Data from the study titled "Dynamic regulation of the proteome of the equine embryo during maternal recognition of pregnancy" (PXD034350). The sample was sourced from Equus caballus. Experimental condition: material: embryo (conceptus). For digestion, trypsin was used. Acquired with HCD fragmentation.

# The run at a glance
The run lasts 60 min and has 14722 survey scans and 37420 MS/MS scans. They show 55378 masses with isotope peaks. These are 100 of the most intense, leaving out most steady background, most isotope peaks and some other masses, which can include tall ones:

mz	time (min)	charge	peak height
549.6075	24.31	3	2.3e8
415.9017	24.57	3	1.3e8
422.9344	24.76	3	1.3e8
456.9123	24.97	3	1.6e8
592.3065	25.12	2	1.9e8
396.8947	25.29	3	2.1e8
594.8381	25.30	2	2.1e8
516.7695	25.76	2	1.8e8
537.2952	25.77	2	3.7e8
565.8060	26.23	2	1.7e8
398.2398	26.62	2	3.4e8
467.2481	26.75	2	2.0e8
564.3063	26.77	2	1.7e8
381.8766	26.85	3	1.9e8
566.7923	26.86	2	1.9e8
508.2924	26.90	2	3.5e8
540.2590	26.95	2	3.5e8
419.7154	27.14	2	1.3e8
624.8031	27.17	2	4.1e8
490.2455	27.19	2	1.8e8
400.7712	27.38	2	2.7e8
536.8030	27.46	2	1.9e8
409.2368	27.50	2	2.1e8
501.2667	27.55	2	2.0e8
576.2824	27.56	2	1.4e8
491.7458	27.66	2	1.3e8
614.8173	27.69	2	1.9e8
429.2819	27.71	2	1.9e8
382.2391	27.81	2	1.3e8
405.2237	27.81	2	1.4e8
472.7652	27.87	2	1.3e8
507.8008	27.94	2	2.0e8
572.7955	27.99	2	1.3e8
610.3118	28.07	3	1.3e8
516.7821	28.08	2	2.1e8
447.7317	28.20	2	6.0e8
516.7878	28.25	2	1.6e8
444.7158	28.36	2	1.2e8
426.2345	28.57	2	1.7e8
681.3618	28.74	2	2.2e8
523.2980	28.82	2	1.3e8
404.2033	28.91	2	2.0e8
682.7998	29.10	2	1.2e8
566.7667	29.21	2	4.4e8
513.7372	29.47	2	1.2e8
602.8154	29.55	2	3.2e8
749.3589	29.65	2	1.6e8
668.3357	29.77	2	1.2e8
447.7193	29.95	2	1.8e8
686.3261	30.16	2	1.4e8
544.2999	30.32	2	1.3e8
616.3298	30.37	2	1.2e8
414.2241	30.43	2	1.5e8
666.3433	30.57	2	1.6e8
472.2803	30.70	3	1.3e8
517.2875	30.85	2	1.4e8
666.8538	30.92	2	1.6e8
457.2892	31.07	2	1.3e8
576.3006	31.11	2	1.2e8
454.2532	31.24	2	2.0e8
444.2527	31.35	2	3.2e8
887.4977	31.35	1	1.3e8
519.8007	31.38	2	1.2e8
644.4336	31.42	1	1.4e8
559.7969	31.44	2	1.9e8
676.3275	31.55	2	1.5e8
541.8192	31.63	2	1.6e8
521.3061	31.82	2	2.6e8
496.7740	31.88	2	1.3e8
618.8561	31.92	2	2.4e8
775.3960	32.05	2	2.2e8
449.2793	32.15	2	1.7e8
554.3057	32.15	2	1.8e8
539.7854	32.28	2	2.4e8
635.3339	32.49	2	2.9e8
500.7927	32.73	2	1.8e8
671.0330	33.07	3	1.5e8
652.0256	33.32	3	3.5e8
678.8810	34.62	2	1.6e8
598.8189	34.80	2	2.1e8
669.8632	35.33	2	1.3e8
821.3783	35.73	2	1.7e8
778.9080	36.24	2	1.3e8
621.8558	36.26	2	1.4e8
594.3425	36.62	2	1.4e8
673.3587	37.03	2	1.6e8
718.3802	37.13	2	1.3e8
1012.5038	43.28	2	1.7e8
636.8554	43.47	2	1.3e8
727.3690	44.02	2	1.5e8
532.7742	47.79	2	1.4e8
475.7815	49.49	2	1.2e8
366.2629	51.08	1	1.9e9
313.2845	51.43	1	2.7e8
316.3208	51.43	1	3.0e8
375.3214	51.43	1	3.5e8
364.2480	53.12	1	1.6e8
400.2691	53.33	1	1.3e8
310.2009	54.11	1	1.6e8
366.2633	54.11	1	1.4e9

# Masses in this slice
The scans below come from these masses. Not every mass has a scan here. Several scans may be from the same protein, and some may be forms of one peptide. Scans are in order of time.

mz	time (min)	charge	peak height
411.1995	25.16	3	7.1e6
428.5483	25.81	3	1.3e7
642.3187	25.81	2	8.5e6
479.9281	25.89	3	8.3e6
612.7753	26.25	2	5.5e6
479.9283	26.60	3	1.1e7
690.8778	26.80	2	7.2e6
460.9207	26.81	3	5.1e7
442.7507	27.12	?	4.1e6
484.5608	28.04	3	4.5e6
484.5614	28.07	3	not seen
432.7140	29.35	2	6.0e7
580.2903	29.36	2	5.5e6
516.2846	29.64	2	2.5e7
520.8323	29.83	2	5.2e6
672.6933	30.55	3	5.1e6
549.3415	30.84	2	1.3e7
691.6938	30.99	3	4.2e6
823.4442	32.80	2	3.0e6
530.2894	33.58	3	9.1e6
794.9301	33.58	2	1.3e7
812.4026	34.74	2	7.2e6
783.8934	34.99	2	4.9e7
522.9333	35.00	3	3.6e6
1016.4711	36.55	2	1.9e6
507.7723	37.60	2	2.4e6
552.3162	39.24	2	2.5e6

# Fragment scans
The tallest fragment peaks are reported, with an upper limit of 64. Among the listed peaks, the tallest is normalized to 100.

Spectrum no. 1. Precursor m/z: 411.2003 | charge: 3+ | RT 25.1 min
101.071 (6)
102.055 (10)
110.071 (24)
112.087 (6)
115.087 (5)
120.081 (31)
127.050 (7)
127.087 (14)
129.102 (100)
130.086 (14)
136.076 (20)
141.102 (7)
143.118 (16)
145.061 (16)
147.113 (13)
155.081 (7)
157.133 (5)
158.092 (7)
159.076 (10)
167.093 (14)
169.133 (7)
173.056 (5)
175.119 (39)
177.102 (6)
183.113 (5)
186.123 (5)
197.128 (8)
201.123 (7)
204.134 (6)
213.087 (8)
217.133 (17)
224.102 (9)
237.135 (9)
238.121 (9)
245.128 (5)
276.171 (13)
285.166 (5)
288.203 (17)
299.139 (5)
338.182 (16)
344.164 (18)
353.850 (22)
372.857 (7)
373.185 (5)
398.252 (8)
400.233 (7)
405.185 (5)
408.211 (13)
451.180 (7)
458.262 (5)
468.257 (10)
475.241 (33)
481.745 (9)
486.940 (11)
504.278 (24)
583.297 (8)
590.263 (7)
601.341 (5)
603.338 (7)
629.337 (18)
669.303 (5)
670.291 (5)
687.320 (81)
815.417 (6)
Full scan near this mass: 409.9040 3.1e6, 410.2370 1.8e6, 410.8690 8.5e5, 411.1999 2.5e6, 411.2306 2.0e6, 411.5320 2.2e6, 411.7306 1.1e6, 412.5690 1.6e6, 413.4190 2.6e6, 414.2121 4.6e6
Candidate sequences:
1) DGPFKPDHYR [99%]
Peak labels: 175.119 y1; 338.182 y2; 475.241 y3; 238.121 y3(2+); 590.263 y4; 687.320 y5; 344.164 y5(2+); 815.417 y6; 408.211 y6(2+); 481.745 y7(2+); 353.850 y8(3+); 372.857 y9(3+); 173.056 b2; 158.092 y1-NH3; 669.303 y5-H2O; 670.291 y5-NH3; 145.061 a2; 127.087 int(GP-CO); 155.081 int(GP); 213.087 int(PD); 217.133 int(PF-CO); 245.128 int(PF); 276.171 int(FK); 110.071 imm. H; 112.087 imm. R-NH3; 120.081 imm. F; 136.076 imm. Y

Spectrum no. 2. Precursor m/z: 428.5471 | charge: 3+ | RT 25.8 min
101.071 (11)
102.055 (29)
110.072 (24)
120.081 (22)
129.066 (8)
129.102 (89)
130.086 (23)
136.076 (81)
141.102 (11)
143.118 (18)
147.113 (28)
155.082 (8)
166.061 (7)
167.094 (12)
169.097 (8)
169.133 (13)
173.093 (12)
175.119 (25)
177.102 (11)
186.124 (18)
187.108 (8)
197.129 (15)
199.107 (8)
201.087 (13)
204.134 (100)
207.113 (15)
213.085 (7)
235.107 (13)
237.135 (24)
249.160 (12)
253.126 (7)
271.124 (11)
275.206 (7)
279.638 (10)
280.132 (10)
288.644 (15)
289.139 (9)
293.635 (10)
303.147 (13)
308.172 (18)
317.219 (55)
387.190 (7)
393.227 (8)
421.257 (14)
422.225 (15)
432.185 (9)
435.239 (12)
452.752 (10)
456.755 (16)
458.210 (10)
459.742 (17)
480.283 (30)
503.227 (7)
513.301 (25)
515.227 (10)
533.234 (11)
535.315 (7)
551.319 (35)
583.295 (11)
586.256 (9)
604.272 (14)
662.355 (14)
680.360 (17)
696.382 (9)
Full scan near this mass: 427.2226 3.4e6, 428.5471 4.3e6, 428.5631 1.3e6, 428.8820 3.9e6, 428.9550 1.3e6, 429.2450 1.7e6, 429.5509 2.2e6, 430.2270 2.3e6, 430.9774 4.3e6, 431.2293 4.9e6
Candidate sequences:
1) (carb)-MKETAEAYLGK [90%]
Peak labels: 147.113 y1; 204.134 y2; 317.219 y3; 480.283 y4; 551.319 y5; 680.360 y6; 303.147 b2; 432.185 b3; 533.234 b4; 604.272 b5; 129.102 y1-H2O; 130.086 y1-NH3; 186.124 y2-H2O; 187.108 y2-NH3; 662.355 y6-H2O; 515.227 b4-H2O; 586.256 b5-H2O; 293.635 b5-H2O(2+); 155.082 int(TA-H2O); 173.093 int(TA); 201.087 int(AE); 207.113 int(AY-CO); 235.107 int(AY); 102.055 imm. E; 136.076 imm. Y

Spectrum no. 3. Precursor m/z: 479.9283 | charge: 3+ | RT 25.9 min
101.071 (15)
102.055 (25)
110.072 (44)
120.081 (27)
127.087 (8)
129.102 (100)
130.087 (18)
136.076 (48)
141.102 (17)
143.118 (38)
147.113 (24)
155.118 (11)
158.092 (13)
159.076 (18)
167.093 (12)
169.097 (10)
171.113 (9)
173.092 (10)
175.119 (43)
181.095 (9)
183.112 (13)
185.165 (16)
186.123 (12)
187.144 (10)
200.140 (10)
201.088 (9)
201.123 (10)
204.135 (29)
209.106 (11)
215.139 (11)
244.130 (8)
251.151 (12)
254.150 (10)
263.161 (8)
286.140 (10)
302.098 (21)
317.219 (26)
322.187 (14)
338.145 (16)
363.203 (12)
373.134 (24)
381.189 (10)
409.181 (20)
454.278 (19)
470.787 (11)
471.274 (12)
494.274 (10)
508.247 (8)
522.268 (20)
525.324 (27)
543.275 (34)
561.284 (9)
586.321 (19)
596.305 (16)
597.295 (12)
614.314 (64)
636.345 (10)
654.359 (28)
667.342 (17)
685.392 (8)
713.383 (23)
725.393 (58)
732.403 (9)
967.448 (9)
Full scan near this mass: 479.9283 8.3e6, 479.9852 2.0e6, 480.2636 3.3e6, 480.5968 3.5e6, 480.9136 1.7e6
Candidate sequences:
1) (cam)-KLDEAVAEAHLGK [60%]
2) K(cam)LDEAVAEAHLGK [10%]
These differ only in where the modification sits.
Peak labels for the leading candidate: 147.113 y1; 204.135 y2; 317.219 y3; 454.278 y4; 263.161 y5(2+); 654.359 y6; 725.393 y7; 363.203 y7(2+); 186.123 b1; 543.275 b4; 614.314 b5; 713.383 b6; 561.284 b10(2+); 129.102 y1-H2O; 130.087 y1-NH3; 636.345 y6-H2O; 141.102 b2-H2O(2+); 596.305 b5-H2O; 586.321 a5; 685.392 a6; 322.187 int(AHL); 338.145 int(EAH); 409.181 int(AEAH); 102.055 imm. E; 110.072 imm. H

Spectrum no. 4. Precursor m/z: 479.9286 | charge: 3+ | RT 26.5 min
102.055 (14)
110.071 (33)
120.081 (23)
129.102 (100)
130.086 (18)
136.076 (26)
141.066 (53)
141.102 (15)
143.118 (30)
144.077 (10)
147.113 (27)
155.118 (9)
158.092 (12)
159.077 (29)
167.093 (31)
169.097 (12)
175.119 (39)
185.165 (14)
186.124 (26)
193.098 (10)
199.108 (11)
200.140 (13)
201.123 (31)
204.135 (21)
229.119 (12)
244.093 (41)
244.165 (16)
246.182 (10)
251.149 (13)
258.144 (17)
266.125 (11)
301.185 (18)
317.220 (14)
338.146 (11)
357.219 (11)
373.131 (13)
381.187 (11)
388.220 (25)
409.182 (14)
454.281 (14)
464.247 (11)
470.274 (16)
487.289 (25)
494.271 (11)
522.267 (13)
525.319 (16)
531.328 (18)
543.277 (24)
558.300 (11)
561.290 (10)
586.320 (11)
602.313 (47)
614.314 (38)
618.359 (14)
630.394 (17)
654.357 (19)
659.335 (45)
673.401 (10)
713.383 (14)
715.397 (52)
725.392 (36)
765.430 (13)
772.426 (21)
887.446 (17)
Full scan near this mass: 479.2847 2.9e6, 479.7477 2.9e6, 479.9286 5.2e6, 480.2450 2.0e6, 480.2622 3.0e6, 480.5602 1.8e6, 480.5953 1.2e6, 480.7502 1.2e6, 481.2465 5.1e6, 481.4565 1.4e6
Candidate sequences:
1) KLDE(cam)AVAEAHLGK [30%]
2) (cam)-KLDEAVAEAHLGK [25%]
3) K(cam)LDEAVAEAHLGK [15%]
4) KLD(cam)EAVAEAHLGK [5%]
These differ only in where the modification sits.
Peak labels for the leading candidate: 147.113 y1; 204.135 y2; 317.220 y3; 454.281 y4; 525.319 y5; 654.357 y6; 725.392 y7; 357.219 b3; 543.277 b4; 614.314 b5; 713.383 b6; 561.290 b10(2+); 129.102 y1-H2O; 130.086 y1-NH3; 186.124 y2-H2O; 586.320 a5; 338.146 int(EAH); 409.182 int(AEAH); 102.055 imm. E; 110.071 imm. H

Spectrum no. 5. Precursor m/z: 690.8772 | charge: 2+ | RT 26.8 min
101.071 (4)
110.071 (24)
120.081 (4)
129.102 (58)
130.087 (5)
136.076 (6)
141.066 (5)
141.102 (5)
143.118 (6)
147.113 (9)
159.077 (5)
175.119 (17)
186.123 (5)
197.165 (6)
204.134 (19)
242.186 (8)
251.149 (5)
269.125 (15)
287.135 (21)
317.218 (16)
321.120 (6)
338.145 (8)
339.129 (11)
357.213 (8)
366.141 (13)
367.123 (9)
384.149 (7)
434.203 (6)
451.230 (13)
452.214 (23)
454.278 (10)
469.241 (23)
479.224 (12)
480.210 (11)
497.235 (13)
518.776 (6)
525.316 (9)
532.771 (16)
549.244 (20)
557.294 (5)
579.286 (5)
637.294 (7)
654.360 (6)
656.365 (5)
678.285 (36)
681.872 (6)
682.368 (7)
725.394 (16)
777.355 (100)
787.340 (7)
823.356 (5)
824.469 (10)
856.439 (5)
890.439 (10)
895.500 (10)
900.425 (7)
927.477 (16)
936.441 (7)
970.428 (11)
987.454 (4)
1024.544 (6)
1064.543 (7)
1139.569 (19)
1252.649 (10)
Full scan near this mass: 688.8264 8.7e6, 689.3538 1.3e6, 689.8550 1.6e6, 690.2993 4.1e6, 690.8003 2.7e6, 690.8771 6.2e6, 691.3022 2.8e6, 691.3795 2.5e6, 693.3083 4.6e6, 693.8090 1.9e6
Candidate sequences:
1) KLDEAVAEAHLGK [99%]
Peak labels: 147.113 y1; 204.134 y2; 317.218 y3; 454.278 y4; 525.316 y5; 654.360 y6; 725.394 y7; 824.469 y8; 895.500 y9; 1024.544 y10; 1139.569 y11; 1252.649 y12; 242.186 b2; 357.213 b3; 557.294 b5; 656.365 b6; 856.439 b8; 927.477 b9; 1064.543 b10; 532.771 b10(2+); 129.102 y1-H2O; 130.087 y1-NH3; 186.123 y2-H2O; 681.872 precursor-H2O(2+); 682.368 precursor-NH3(2+); 338.145 int(EAH); 451.230 int(EAHL); 110.071 imm. H

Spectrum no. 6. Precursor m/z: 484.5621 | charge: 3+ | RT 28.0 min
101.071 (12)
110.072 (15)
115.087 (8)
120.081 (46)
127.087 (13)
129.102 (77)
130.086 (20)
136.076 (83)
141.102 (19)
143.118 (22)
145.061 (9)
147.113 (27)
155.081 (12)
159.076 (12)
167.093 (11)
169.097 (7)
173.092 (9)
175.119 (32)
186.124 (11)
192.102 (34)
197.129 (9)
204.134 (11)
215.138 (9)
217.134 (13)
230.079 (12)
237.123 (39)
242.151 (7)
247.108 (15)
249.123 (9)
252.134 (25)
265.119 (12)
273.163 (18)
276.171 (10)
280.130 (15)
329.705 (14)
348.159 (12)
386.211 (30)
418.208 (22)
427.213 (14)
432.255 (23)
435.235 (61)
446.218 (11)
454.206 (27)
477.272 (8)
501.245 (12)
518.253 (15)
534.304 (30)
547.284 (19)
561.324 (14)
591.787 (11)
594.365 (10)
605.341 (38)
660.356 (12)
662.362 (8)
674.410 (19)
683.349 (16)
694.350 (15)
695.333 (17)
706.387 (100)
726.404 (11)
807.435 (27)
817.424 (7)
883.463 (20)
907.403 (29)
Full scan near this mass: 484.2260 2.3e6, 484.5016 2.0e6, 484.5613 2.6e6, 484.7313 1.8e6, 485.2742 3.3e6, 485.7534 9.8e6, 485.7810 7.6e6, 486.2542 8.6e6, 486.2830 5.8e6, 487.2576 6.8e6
Compared with scan 1, this peptide measures about 220.09 Da heavier. Moved by the same mass, divided by the ion's charge: that scan's y5 to 907.403 (y6 here), y5(2+) to 454.206 (y6(2+) here), y6(2+) to 518.253 (y7(2+) here), y7(2+) to 591.787 (y8(2+) here), y8(3+) to 427.213 (y9(3+) here).
Candidate sequences:
1) DGPFKPDH(cam)YRY [70%]
Peak labels: 501.245 y3; 907.403 y6; 454.206 y6(2+); 518.253 y7(2+); 591.787 y8(2+); 427.213 y9(3+); 446.218 y10(3+); 145.061 a2; 110.072 imm. H; 120.081 imm. F; 136.076 imm. Y

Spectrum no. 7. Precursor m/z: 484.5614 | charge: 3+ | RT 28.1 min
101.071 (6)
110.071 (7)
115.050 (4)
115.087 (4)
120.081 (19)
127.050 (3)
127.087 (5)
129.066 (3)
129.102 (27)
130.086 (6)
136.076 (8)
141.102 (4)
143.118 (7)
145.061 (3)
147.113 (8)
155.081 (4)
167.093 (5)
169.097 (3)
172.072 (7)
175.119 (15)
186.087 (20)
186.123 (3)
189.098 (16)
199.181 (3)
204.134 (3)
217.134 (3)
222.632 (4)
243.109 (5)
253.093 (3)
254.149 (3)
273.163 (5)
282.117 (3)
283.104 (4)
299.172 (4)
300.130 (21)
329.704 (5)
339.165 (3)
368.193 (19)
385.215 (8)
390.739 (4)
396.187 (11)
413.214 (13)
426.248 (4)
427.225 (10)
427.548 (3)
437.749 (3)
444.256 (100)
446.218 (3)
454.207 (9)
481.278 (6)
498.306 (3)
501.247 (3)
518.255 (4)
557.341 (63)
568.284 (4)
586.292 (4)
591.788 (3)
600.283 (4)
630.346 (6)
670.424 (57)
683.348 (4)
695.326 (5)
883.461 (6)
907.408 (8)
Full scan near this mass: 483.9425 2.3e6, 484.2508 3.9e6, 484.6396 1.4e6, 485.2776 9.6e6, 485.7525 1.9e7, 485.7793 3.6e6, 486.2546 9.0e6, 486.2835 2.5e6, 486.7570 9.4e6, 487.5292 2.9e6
Candidate sequences:
1) DGPFKPDH(cam)YRY [40%]
Peak labels: 501.247 y3; 695.326 y4; 907.408 y6; 454.207 y6(2+); 518.255 y7(2+); 591.788 y8(2+); 446.218 y10(3+); 145.061 a2; 110.071 imm. H; 120.081 imm. F; 136.076 imm. Y

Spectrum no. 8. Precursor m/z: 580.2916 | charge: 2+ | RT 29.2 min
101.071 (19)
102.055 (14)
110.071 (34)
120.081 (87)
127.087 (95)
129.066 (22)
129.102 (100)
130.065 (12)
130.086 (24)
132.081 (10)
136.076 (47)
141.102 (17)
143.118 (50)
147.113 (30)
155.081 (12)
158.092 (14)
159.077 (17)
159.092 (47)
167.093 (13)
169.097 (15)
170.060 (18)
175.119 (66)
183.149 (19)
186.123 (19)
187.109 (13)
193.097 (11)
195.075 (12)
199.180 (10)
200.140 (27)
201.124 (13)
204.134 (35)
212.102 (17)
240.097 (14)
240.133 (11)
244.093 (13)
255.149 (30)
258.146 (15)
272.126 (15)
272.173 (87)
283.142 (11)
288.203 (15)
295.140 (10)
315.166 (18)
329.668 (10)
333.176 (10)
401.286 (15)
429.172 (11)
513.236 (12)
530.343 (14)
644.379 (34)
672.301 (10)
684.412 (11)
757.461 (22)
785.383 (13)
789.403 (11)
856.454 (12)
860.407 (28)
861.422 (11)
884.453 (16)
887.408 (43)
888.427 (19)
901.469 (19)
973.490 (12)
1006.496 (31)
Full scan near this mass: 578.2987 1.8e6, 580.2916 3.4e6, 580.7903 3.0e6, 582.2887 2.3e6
Candidate sequences:
1) WLNENAVE(cam)K [70%]
Peak labels: 147.113 y1; 333.176 y2; 860.407 y7; 973.490 y8; 129.102 y1-H2O; 130.086 y1-NH3; 315.166 y2-H2O; 272.173 a2; 102.055 imm. E; 159.092 imm. W

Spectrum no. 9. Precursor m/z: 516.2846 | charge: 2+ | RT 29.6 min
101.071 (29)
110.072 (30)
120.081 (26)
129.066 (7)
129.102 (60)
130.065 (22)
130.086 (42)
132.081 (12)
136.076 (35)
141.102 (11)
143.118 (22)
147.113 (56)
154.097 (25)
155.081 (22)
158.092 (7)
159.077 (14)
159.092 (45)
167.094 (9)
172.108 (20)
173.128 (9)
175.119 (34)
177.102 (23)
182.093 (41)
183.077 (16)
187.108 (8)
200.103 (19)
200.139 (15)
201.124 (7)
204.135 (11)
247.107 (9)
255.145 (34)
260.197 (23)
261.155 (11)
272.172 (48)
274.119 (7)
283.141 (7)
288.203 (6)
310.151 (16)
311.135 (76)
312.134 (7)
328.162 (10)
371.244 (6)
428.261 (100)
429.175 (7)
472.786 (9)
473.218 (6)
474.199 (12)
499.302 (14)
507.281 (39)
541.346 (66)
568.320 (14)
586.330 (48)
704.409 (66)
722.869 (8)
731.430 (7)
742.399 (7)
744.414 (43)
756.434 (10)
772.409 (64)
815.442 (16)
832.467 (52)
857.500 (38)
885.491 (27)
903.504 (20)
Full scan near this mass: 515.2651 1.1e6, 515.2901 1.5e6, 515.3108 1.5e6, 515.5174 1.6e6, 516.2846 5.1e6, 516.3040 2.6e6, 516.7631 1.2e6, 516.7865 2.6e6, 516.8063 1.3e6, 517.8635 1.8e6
Candidate sequences:
1) QAQYLGVPR [99%]
Peak labels: 175.119 y1; 272.172 y2; 371.244 y3; 428.261 y4; 541.346 y5; 704.409 y6; 832.467 y7; 903.504 y8; 200.103 b2; 328.162 b3; 158.092 y1-NH3; 255.145 y2-NH3; 815.442 y7-NH3; 182.093 b2-H2O; 183.077 b2-NH3; 310.151 b3-H2O; 311.135 b3-NH3; 473.218 b4-H2O; 474.199 b4-NH3; 101.071 a1; 172.108 a2; 507.281 precursor-H2O(2+); 136.076 imm. Y

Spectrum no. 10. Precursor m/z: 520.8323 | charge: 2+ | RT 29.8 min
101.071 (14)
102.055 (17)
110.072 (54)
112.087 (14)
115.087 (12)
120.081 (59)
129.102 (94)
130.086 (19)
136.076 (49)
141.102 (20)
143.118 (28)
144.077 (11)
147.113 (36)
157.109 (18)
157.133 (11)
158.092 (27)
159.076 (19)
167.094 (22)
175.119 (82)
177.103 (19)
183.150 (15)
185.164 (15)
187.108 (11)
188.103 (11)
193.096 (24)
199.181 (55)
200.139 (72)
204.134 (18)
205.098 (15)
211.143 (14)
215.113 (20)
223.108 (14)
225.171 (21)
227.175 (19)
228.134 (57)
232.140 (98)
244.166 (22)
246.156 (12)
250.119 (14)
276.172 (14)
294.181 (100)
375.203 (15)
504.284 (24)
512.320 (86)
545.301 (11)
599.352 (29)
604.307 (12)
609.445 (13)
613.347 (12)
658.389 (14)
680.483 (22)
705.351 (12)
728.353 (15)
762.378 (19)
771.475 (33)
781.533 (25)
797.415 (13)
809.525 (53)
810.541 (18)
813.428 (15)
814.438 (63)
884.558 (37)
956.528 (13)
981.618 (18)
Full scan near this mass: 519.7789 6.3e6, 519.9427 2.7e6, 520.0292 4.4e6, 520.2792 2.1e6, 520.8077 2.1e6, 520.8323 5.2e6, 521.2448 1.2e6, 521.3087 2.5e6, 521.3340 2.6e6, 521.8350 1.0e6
Candidate sequences:
1) RIILLAEGR [99%]
Peak labels: 175.119 y1; 232.140 y2; 545.301 y5; 658.389 y6; 771.475 y7; 884.558 y8; 609.445 b5; 680.483 b6; 809.525 b7; 157.109 y1-H2O; 158.092 y1-NH3; 215.113 y2-NH3; 781.533 a7; 512.320 precursor-NH3(2+); 102.055 imm. E; 112.087 imm. R-NH3

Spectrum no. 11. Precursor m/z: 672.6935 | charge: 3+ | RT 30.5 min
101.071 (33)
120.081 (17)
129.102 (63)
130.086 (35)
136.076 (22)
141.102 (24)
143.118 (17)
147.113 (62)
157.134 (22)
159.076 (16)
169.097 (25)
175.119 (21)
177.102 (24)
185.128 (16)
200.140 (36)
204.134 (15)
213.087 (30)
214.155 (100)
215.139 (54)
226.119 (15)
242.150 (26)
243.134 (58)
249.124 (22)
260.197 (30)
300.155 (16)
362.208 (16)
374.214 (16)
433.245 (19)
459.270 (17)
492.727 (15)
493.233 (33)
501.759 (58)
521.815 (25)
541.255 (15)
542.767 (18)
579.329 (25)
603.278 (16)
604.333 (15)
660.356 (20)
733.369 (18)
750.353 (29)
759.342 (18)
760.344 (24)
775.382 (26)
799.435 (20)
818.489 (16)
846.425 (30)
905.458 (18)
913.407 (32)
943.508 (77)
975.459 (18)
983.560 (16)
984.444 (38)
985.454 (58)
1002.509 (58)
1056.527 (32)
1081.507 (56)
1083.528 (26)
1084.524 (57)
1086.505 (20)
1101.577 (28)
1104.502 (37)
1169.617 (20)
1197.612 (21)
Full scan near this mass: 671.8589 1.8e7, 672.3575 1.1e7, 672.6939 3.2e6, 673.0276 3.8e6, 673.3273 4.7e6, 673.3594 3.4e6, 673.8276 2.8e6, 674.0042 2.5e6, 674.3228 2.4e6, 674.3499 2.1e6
Candidate sequences:
1) KVTHAVVTVPAYFNDAQR [90%]
Peak labels: 175.119 y1; 374.214 y3; 603.278 y5; 750.353 y6; 913.407 y7; 984.444 y8; 492.727 y8(2+); 1081.507 y9; 541.255 y9(2+); 818.489 b8-H2O; 101.071 imm. Q; 120.081 imm. F; 136.076 imm. Y

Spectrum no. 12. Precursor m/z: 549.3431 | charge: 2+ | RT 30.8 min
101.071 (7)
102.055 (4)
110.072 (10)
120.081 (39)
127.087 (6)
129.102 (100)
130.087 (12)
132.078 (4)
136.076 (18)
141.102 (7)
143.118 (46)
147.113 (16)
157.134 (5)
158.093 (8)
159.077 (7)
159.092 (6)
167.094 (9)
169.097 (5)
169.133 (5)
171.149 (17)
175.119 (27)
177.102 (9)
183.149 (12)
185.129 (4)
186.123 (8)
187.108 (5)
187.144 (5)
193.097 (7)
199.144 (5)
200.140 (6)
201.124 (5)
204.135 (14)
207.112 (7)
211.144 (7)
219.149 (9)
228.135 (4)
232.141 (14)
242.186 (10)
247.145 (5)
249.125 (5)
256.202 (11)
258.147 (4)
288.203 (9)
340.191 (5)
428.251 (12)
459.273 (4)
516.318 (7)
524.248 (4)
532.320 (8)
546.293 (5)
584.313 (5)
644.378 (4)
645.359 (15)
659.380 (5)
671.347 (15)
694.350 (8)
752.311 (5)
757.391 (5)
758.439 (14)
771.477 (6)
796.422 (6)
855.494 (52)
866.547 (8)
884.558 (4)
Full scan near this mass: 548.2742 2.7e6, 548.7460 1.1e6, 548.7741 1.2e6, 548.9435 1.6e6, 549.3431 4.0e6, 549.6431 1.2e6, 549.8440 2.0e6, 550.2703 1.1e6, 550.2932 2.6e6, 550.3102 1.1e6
Candidate sequences:
1) (cam)-RIILLAEGR [35%]
Peak labels: 175.119 y1; 232.141 y2; 771.477 y7; 884.558 y8; 866.547 b7; 158.093 y1-NH3; 102.055 imm. E

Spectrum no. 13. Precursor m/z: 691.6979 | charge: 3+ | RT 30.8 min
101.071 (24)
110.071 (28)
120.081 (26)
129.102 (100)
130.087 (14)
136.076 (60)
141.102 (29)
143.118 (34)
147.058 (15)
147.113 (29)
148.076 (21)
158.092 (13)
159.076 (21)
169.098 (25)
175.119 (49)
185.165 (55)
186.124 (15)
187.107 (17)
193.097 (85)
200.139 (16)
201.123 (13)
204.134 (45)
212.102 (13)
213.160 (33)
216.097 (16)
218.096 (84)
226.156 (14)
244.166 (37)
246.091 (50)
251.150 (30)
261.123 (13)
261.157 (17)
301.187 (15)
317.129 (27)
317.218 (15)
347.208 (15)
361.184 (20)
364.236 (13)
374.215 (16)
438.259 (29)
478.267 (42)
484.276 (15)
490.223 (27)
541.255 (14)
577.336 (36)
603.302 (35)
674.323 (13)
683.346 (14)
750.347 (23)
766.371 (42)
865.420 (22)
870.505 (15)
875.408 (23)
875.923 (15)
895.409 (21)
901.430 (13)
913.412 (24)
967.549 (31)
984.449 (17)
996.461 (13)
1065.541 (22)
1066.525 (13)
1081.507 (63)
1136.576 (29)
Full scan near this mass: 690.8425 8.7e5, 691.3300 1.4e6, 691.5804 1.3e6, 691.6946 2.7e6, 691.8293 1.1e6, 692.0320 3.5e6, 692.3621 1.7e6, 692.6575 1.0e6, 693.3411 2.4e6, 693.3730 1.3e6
Candidate sequences:
1) KVTH(cam)AVVTVPAYFNDAQR [30%]
2) K(cam)VTHAVVTVPAYFNDAQR [5%]
These differ only in where the modification sits.
Peak labels for the leading candidate: 175.119 y1; 374.215 y3; 750.347 y6; 913.412 y7; 984.449 y8; 1081.507 y9; 541.255 y9(2+); 347.208 b6(2+); 158.092 y1-NH3; 895.409 y7-H2O; 438.259 b8-H2O(2+); 101.071 imm. Q; 110.071 imm. H; 120.081 imm. F; 136.076 imm. Y

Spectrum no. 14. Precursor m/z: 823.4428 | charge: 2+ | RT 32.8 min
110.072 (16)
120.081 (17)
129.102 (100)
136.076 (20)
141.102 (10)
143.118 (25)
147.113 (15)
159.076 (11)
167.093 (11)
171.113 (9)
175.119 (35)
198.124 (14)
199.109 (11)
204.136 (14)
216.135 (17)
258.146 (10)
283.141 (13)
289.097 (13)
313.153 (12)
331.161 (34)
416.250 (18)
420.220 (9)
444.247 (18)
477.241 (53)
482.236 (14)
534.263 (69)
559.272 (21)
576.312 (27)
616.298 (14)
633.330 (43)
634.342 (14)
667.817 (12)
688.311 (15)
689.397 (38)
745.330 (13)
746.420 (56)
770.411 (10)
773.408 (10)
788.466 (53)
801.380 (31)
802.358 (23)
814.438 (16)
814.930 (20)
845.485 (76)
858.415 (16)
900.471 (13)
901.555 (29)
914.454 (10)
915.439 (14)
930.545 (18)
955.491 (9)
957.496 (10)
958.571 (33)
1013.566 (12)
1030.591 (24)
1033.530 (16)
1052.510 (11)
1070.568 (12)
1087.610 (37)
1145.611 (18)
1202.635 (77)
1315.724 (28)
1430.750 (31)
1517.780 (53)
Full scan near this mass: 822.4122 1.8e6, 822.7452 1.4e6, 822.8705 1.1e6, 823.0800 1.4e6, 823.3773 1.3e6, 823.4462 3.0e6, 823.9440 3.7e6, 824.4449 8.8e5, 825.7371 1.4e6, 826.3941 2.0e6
Candidate sequences:
1) KSDIDE(cam)IVLVGGSTR [35%]
2) KSDID(cam)EIVLVGGSTR [25%]
These differ only in where the modification sits.
Peak labels for the leading candidate: 175.119 y1; 420.220 y4; 477.241 y5; 576.312 y6; 689.397 y7; 788.466 y8; 901.555 y9; 1087.610 y10; 1202.635 y11; 1315.724 y12; 1430.750 y13; 1517.780 y14; 216.135 b2; 331.161 b3; 444.247 b4; 559.272 b5; 745.330 b6; 858.415 b7; 957.496 b8; 1070.568 b9; 198.124 b2-H2O; 199.109 b2-NH3; 313.153 b3-H2O; 633.330 b12-H2O(2+); 416.250 a4; 814.438 precursor-H2O(2+); 814.930 precursor-NH3(2+)

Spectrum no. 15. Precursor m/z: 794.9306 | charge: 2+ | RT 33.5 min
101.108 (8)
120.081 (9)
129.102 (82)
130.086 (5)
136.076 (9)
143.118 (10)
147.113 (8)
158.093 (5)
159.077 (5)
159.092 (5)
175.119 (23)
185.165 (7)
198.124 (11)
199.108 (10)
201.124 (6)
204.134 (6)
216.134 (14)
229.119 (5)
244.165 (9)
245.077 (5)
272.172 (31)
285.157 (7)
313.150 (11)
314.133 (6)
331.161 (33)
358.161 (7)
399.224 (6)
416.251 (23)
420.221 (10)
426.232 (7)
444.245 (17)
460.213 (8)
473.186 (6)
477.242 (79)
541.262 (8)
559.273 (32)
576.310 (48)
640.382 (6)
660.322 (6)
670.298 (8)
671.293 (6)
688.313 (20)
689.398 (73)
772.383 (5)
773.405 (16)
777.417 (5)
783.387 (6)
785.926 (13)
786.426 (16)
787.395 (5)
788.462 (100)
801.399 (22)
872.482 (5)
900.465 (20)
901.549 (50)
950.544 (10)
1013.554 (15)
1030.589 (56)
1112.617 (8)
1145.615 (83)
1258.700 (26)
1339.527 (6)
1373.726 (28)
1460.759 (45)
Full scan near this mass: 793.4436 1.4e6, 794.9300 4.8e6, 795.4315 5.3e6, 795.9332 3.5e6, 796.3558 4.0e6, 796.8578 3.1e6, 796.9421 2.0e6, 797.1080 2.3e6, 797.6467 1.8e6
Candidate sequences:
1) KSDIDEIVLVGGSTR [99%]
Peak labels: 175.119 y1; 420.221 y4; 477.242 y5; 576.310 y6; 689.398 y7; 788.462 y8; 901.549 y9; 1030.589 y10; 1145.615 y11; 1258.700 y12; 1373.726 y13; 1460.759 y14; 216.134 b2; 331.161 b3; 444.245 b4; 559.273 b5; 688.313 b6; 801.399 b7; 900.465 b8; 1013.554 b9; 1112.617 b10; 158.093 y1-NH3; 460.213 y5-NH3; 198.124 b2-H2O; 199.108 b2-NH3; 313.150 b3-H2O; 314.133 b3-NH3; 426.232 b4-H2O; 541.262 b5-H2O; 670.298 b6-H2O; 671.293 b6-NH3; 783.387 b7-H2O; 101.108 a1; 416.251 a4; 660.322 a6; 773.405 a7; 785.926 precursor-H2O(2+); 201.124 int(DI-CO); 229.119 int(DI); 245.077 int(DE); 358.161 int(IDE); 473.186 int(DIDE); 786.426 precursor-H2O(2+) iso1

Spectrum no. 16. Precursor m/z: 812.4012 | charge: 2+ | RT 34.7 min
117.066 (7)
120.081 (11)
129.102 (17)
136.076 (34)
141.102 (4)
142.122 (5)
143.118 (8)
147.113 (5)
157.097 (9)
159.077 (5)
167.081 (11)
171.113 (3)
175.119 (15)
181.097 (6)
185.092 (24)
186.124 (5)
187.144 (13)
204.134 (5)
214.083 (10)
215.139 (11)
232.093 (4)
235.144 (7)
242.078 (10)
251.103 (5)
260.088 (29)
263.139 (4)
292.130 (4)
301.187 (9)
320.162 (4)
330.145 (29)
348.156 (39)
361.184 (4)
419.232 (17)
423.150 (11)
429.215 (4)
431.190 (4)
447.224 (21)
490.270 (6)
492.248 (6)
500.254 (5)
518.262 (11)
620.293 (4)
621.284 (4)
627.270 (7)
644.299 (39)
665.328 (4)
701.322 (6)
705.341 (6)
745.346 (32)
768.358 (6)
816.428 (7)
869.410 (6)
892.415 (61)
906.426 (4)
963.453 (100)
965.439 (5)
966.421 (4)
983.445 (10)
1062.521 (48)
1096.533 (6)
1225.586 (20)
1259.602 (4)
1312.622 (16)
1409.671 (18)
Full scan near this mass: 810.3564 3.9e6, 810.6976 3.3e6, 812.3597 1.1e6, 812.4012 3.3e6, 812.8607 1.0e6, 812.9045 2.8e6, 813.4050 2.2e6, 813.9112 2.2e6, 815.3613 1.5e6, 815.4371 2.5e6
Candidate sequences:
1) ITPSYVAFTPE(cam)GER [45%]
2) ITPSYVAFTPEGE(cam)R [30%]
These differ only in where the modification sits.
Peak labels for the leading candidate: 175.119 y1; 361.184 y3; 644.299 y5; 745.346 y6; 892.415 y7; 963.453 y8; 1062.521 y9; 1225.586 y10; 1312.622 y11; 1409.671 y12; 705.341 y12(2+); 215.139 b2; 627.270 y5-NH3; 187.144 a2; 143.118 int(VA-CO); 157.097 int(PS-CO); 167.081 int(PS-H2O); 171.113 int(VA); 185.092 int(PS); 235.144 int(YV-CO); 251.103 int(SY); 263.139 int(YV); 320.162 int(AFT); 330.145 int(PSY-H2O); 348.156 int(PSY); 419.232 int(VAFT); 447.224 int(PSYV); 518.262 int(PSYVA); 665.328 int(PSYVAF); 120.081 imm. F; 136.076 imm. Y

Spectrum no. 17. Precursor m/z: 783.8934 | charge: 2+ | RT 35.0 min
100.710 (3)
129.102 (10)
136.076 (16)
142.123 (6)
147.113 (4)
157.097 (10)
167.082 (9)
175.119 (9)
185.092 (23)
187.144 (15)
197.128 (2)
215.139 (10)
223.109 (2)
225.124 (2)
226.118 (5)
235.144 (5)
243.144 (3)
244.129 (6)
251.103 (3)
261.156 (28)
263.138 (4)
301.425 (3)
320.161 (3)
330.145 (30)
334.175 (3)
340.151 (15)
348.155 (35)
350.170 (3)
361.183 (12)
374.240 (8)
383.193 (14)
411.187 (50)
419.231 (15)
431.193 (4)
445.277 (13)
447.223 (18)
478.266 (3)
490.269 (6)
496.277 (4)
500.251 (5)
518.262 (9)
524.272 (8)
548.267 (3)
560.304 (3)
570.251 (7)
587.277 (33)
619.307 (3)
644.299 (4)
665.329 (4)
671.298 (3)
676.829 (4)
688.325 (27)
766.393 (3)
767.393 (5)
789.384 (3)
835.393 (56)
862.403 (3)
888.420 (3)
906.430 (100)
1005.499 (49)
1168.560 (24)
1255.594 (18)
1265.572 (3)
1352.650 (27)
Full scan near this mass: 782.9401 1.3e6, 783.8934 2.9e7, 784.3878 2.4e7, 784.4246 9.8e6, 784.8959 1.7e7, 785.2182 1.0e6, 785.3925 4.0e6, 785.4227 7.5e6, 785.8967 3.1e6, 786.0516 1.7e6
Candidate sequences:
1) ITPSYVAFTPEGER [99%]
Peak labels: 175.119 y1; 361.183 y3; 587.277 y5; 688.325 y6; 835.393 y7; 906.430 y8; 1005.499 y9; 1168.560 y10; 1255.594 y11; 1352.650 y12; 676.829 y12(2+); 215.139 b2; 570.251 y5-NH3; 671.298 y6-NH3; 888.420 y8-H2O; 197.128 b2-H2O; 187.144 a2; 157.097 int(PS-CO); 167.082 int(PS-H2O); 185.092 int(PS); 223.109 int(SY-CO); 235.144 int(YV-CO); 251.103 int(SY); 263.138 int(YV); 320.161 int(AFT); 330.145 int(PSY-H2O); 334.175 int(YVA); 348.155 int(PSY); 350.170 int(SYV); 419.231 int(VAFT); 447.223 int(PSYV); 518.262 int(PSYVA); 665.329 int(PSYVAF); 136.076 imm. Y

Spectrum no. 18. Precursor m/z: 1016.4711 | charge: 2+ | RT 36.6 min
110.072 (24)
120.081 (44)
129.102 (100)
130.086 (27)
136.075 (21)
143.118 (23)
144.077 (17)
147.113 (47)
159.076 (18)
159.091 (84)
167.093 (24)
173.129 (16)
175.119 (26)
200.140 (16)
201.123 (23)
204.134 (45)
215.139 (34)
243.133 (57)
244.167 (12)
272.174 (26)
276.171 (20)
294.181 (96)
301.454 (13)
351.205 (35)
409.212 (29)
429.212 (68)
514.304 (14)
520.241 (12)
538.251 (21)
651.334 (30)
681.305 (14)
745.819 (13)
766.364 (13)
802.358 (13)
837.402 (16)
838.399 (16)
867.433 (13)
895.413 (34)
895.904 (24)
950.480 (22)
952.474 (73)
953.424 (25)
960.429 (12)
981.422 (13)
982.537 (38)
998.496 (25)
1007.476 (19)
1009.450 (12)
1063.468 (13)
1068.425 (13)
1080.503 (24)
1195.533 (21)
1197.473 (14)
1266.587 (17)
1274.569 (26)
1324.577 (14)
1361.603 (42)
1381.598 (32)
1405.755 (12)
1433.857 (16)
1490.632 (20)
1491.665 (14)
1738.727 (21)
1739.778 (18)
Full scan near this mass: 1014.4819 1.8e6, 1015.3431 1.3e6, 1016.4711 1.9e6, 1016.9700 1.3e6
Candidate sequences:
1) IEWLESH(cam)QDADIEDFK [45%]
2) IEWLESHQD(cam)ADIEDFK [30%]
These differ only in where the modification sits.
Peak labels for the leading candidate: 147.113 y1; 294.181 y2; 409.212 y3; 538.251 y4; 651.334 y5; 766.364 y6; 837.402 y7; 1274.569 y10; 1361.603 y11; 681.305 y11(2+); 1490.632 y12; 745.819 y12(2+); 802.358 y13(2+); 895.413 y14(2+); 243.133 b2; 429.212 b3; 1080.503 b8; 1195.533 b9; 1266.587 b10; 1381.598 b11; 1738.727 b14; 129.102 y1-H2O; 130.086 y1-NH3; 276.171 y2-H2O; 520.241 y4-H2O; 1063.468 b8-NH3; 215.139 a2; 1007.476 precursor-H2O(2+); 110.072 imm. H; 120.081 imm. F; 159.091 imm. W; 838.399 y7 iso1

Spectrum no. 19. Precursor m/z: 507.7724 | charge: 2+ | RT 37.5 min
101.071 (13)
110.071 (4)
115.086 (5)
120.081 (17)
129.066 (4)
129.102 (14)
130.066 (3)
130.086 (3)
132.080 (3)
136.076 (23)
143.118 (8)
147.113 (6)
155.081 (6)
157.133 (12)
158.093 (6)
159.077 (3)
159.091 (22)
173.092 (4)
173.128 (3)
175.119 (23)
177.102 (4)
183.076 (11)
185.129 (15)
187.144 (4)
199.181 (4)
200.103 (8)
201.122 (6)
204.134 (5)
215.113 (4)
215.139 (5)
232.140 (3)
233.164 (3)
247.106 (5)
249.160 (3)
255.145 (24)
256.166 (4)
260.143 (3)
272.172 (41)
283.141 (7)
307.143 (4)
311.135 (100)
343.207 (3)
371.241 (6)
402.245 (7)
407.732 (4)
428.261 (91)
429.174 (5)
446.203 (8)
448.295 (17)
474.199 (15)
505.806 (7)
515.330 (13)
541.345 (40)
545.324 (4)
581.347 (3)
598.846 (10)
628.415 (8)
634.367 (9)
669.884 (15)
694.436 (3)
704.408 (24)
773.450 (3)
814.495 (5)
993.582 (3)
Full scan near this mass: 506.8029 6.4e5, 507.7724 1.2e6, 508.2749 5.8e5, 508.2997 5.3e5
Against scan 9, the neutral mass is about 17.02 Da lighter. The peaks in common include scan 9's y1, y2, y3, y4, y5 and y6. Shifted by that mass: that scan's b2 to 183.076, b3 to 311.135.
Candidate sequences:
1) (pyro)-QAQYLGVPR [99%]
Peak labels: 175.119 y1; 272.172 y2; 371.241 y3; 428.261 y4; 541.345 y5; 704.408 y6; 183.076 b2; 311.135 b3; 474.199 b4; 158.093 y1-NH3; 255.145 y2-NH3; 155.081 a2; 283.141 a3; 446.203 a4; 200.103 int(AQ); 101.071 imm. Q; 136.076 imm. Y

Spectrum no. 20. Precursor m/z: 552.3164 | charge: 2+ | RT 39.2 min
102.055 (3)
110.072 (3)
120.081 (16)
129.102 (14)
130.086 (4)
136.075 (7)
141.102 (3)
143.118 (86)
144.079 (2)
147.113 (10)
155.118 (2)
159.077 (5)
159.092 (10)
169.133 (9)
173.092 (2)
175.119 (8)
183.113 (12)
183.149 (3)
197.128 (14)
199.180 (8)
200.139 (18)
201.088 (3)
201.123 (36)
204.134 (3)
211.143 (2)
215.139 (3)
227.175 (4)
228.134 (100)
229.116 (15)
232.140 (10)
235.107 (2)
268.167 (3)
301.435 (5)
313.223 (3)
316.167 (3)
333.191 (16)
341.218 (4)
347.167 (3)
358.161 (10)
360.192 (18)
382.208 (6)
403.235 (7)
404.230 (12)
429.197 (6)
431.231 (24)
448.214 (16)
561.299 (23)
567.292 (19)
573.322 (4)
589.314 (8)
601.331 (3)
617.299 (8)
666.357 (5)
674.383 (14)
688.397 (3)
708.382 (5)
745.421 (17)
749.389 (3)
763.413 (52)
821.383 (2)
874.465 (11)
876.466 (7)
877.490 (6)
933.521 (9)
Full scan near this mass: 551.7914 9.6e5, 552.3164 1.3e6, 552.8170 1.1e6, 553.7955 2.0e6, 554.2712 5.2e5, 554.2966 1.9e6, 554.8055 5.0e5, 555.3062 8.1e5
Candidate sequences:
1) (cam)-IGIPVYAWK [90%]
Peak labels: 147.113 y1; 333.191 y2; 404.230 y3; 567.292 y4; 666.357 y5; 763.413 y6; 382.208 y6(2+); 933.521 y8; 228.134 b2; 341.218 b3; 129.102 y1-H2O; 130.086 y1-NH3; 316.167 y2-NH3; 143.118 a1; 200.139 a2; 313.223 a3; 169.133 int(PV-CO); 183.149 int(IP-CO); 197.128 int(PV); 211.143 int(IP); 235.107 int(YA); 268.167 int(GIP); 360.192 int(PVY); 431.231 int(PVYA); 136.075 imm. Y; 159.092 imm. W

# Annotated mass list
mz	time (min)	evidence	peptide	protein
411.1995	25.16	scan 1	DGPFKPDHYR	adenosylhomocysteinase (A0A3Q2HUY8)
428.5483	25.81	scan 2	(carb)-MKETAEAYLGK	HSPA5
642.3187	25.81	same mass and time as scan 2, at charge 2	(carb)-MKETAEAYLGK	HSPA5
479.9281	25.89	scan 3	(cam)-KLDEAVAEAHLGK (uncertain)	adenosylhomocysteinase (A0A3Q2HUY8), if the peptide is right
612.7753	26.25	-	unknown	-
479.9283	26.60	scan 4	KLDE(cam)AVAEAHLGK (only a guess)	adenosylhomocysteinase (A0A3Q2HUY8), if the peptide is right
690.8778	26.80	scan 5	KLDEAVAEAHLGK	adenosylhomocysteinase (A0A3Q2HUY8)
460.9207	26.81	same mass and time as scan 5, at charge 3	KLDEAVAEAHLGK	adenosylhomocysteinase (A0A3Q2HUY8)
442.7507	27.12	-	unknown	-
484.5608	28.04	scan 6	DGPFKPDH(cam)YRY (uncertain)	adenosylhomocysteinase (A0A3Q2HUY8), if the peptide is right
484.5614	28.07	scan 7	DGPFKPDH(cam)YRY (only a guess)	adenosylhomocysteinase (A0A3Q2HUY8), if the peptide is right
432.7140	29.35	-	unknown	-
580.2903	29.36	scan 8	WLNENAVE(cam)K (uncertain)	adenosylhomocysteinase (A0A3Q2HUY8), if the peptide is right
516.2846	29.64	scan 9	QAQYLGVPR	adenosylhomocysteinase (A0A3Q2HUY8)
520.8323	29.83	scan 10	RIILLAEGR	adenosylhomocysteinase (A0A3Q2HUY8)
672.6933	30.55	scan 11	KVTHAVVTVPAYFNDAQR	HSPA5
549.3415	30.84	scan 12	(cam)-RIILLAEGR (only a guess)	adenosylhomocysteinase (A0A3Q2HUY8), if the peptide is right
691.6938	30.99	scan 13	KVTH(cam)AVVTVPAYFNDAQR (only a guess)	HSPA5, if the peptide is right
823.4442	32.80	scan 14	KSDIDE(cam)IVLVGGSTR (only a guess)	HSPA5, if the peptide is right
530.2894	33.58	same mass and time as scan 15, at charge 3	KSDIDEIVLVGGSTR	HSPA5
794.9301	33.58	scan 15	KSDIDEIVLVGGSTR	HSPA5
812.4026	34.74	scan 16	ITPSYVAFTPE(cam)GER (only a guess)	HSPA5, if the peptide is right
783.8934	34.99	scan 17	ITPSYVAFTPEGER	HSPA5
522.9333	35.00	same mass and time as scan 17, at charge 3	ITPSYVAFTPEGER	HSPA5
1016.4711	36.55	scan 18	IEWLESH(cam)QDADIEDFK (only a guess)	HSPA5, if the peptide is right
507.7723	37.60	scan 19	(pyro)-QAQYLGVPR	adenosylhomocysteinase (A0A3Q2HUY8)
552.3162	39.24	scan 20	(cam)-IGIPVYAWK	adenosylhomocysteinase (A0A3Q2HUY8)

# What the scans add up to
- Scans 1, 5, 9, 10, 19 and 20: 5 peptides of adenosylhomocysteinase (LOC100069299, A0A3Q2HUY8). These scans cover residues 67-75, 307-315, 361-373 and 385-403 of its 404 residues. Scans 3, 4, 6, 7, 8 and 12 may belong here too.
- Scans 2, 11, 15 and 17: 4 peptides of Endoplasmic reticulum chaperone BIP (HSPA5, F6YG82). These scans cover residues 61-74, 153-181 and 353-367 of its 654 residues. Scans 13, 14, 16 and 18 may belong here too.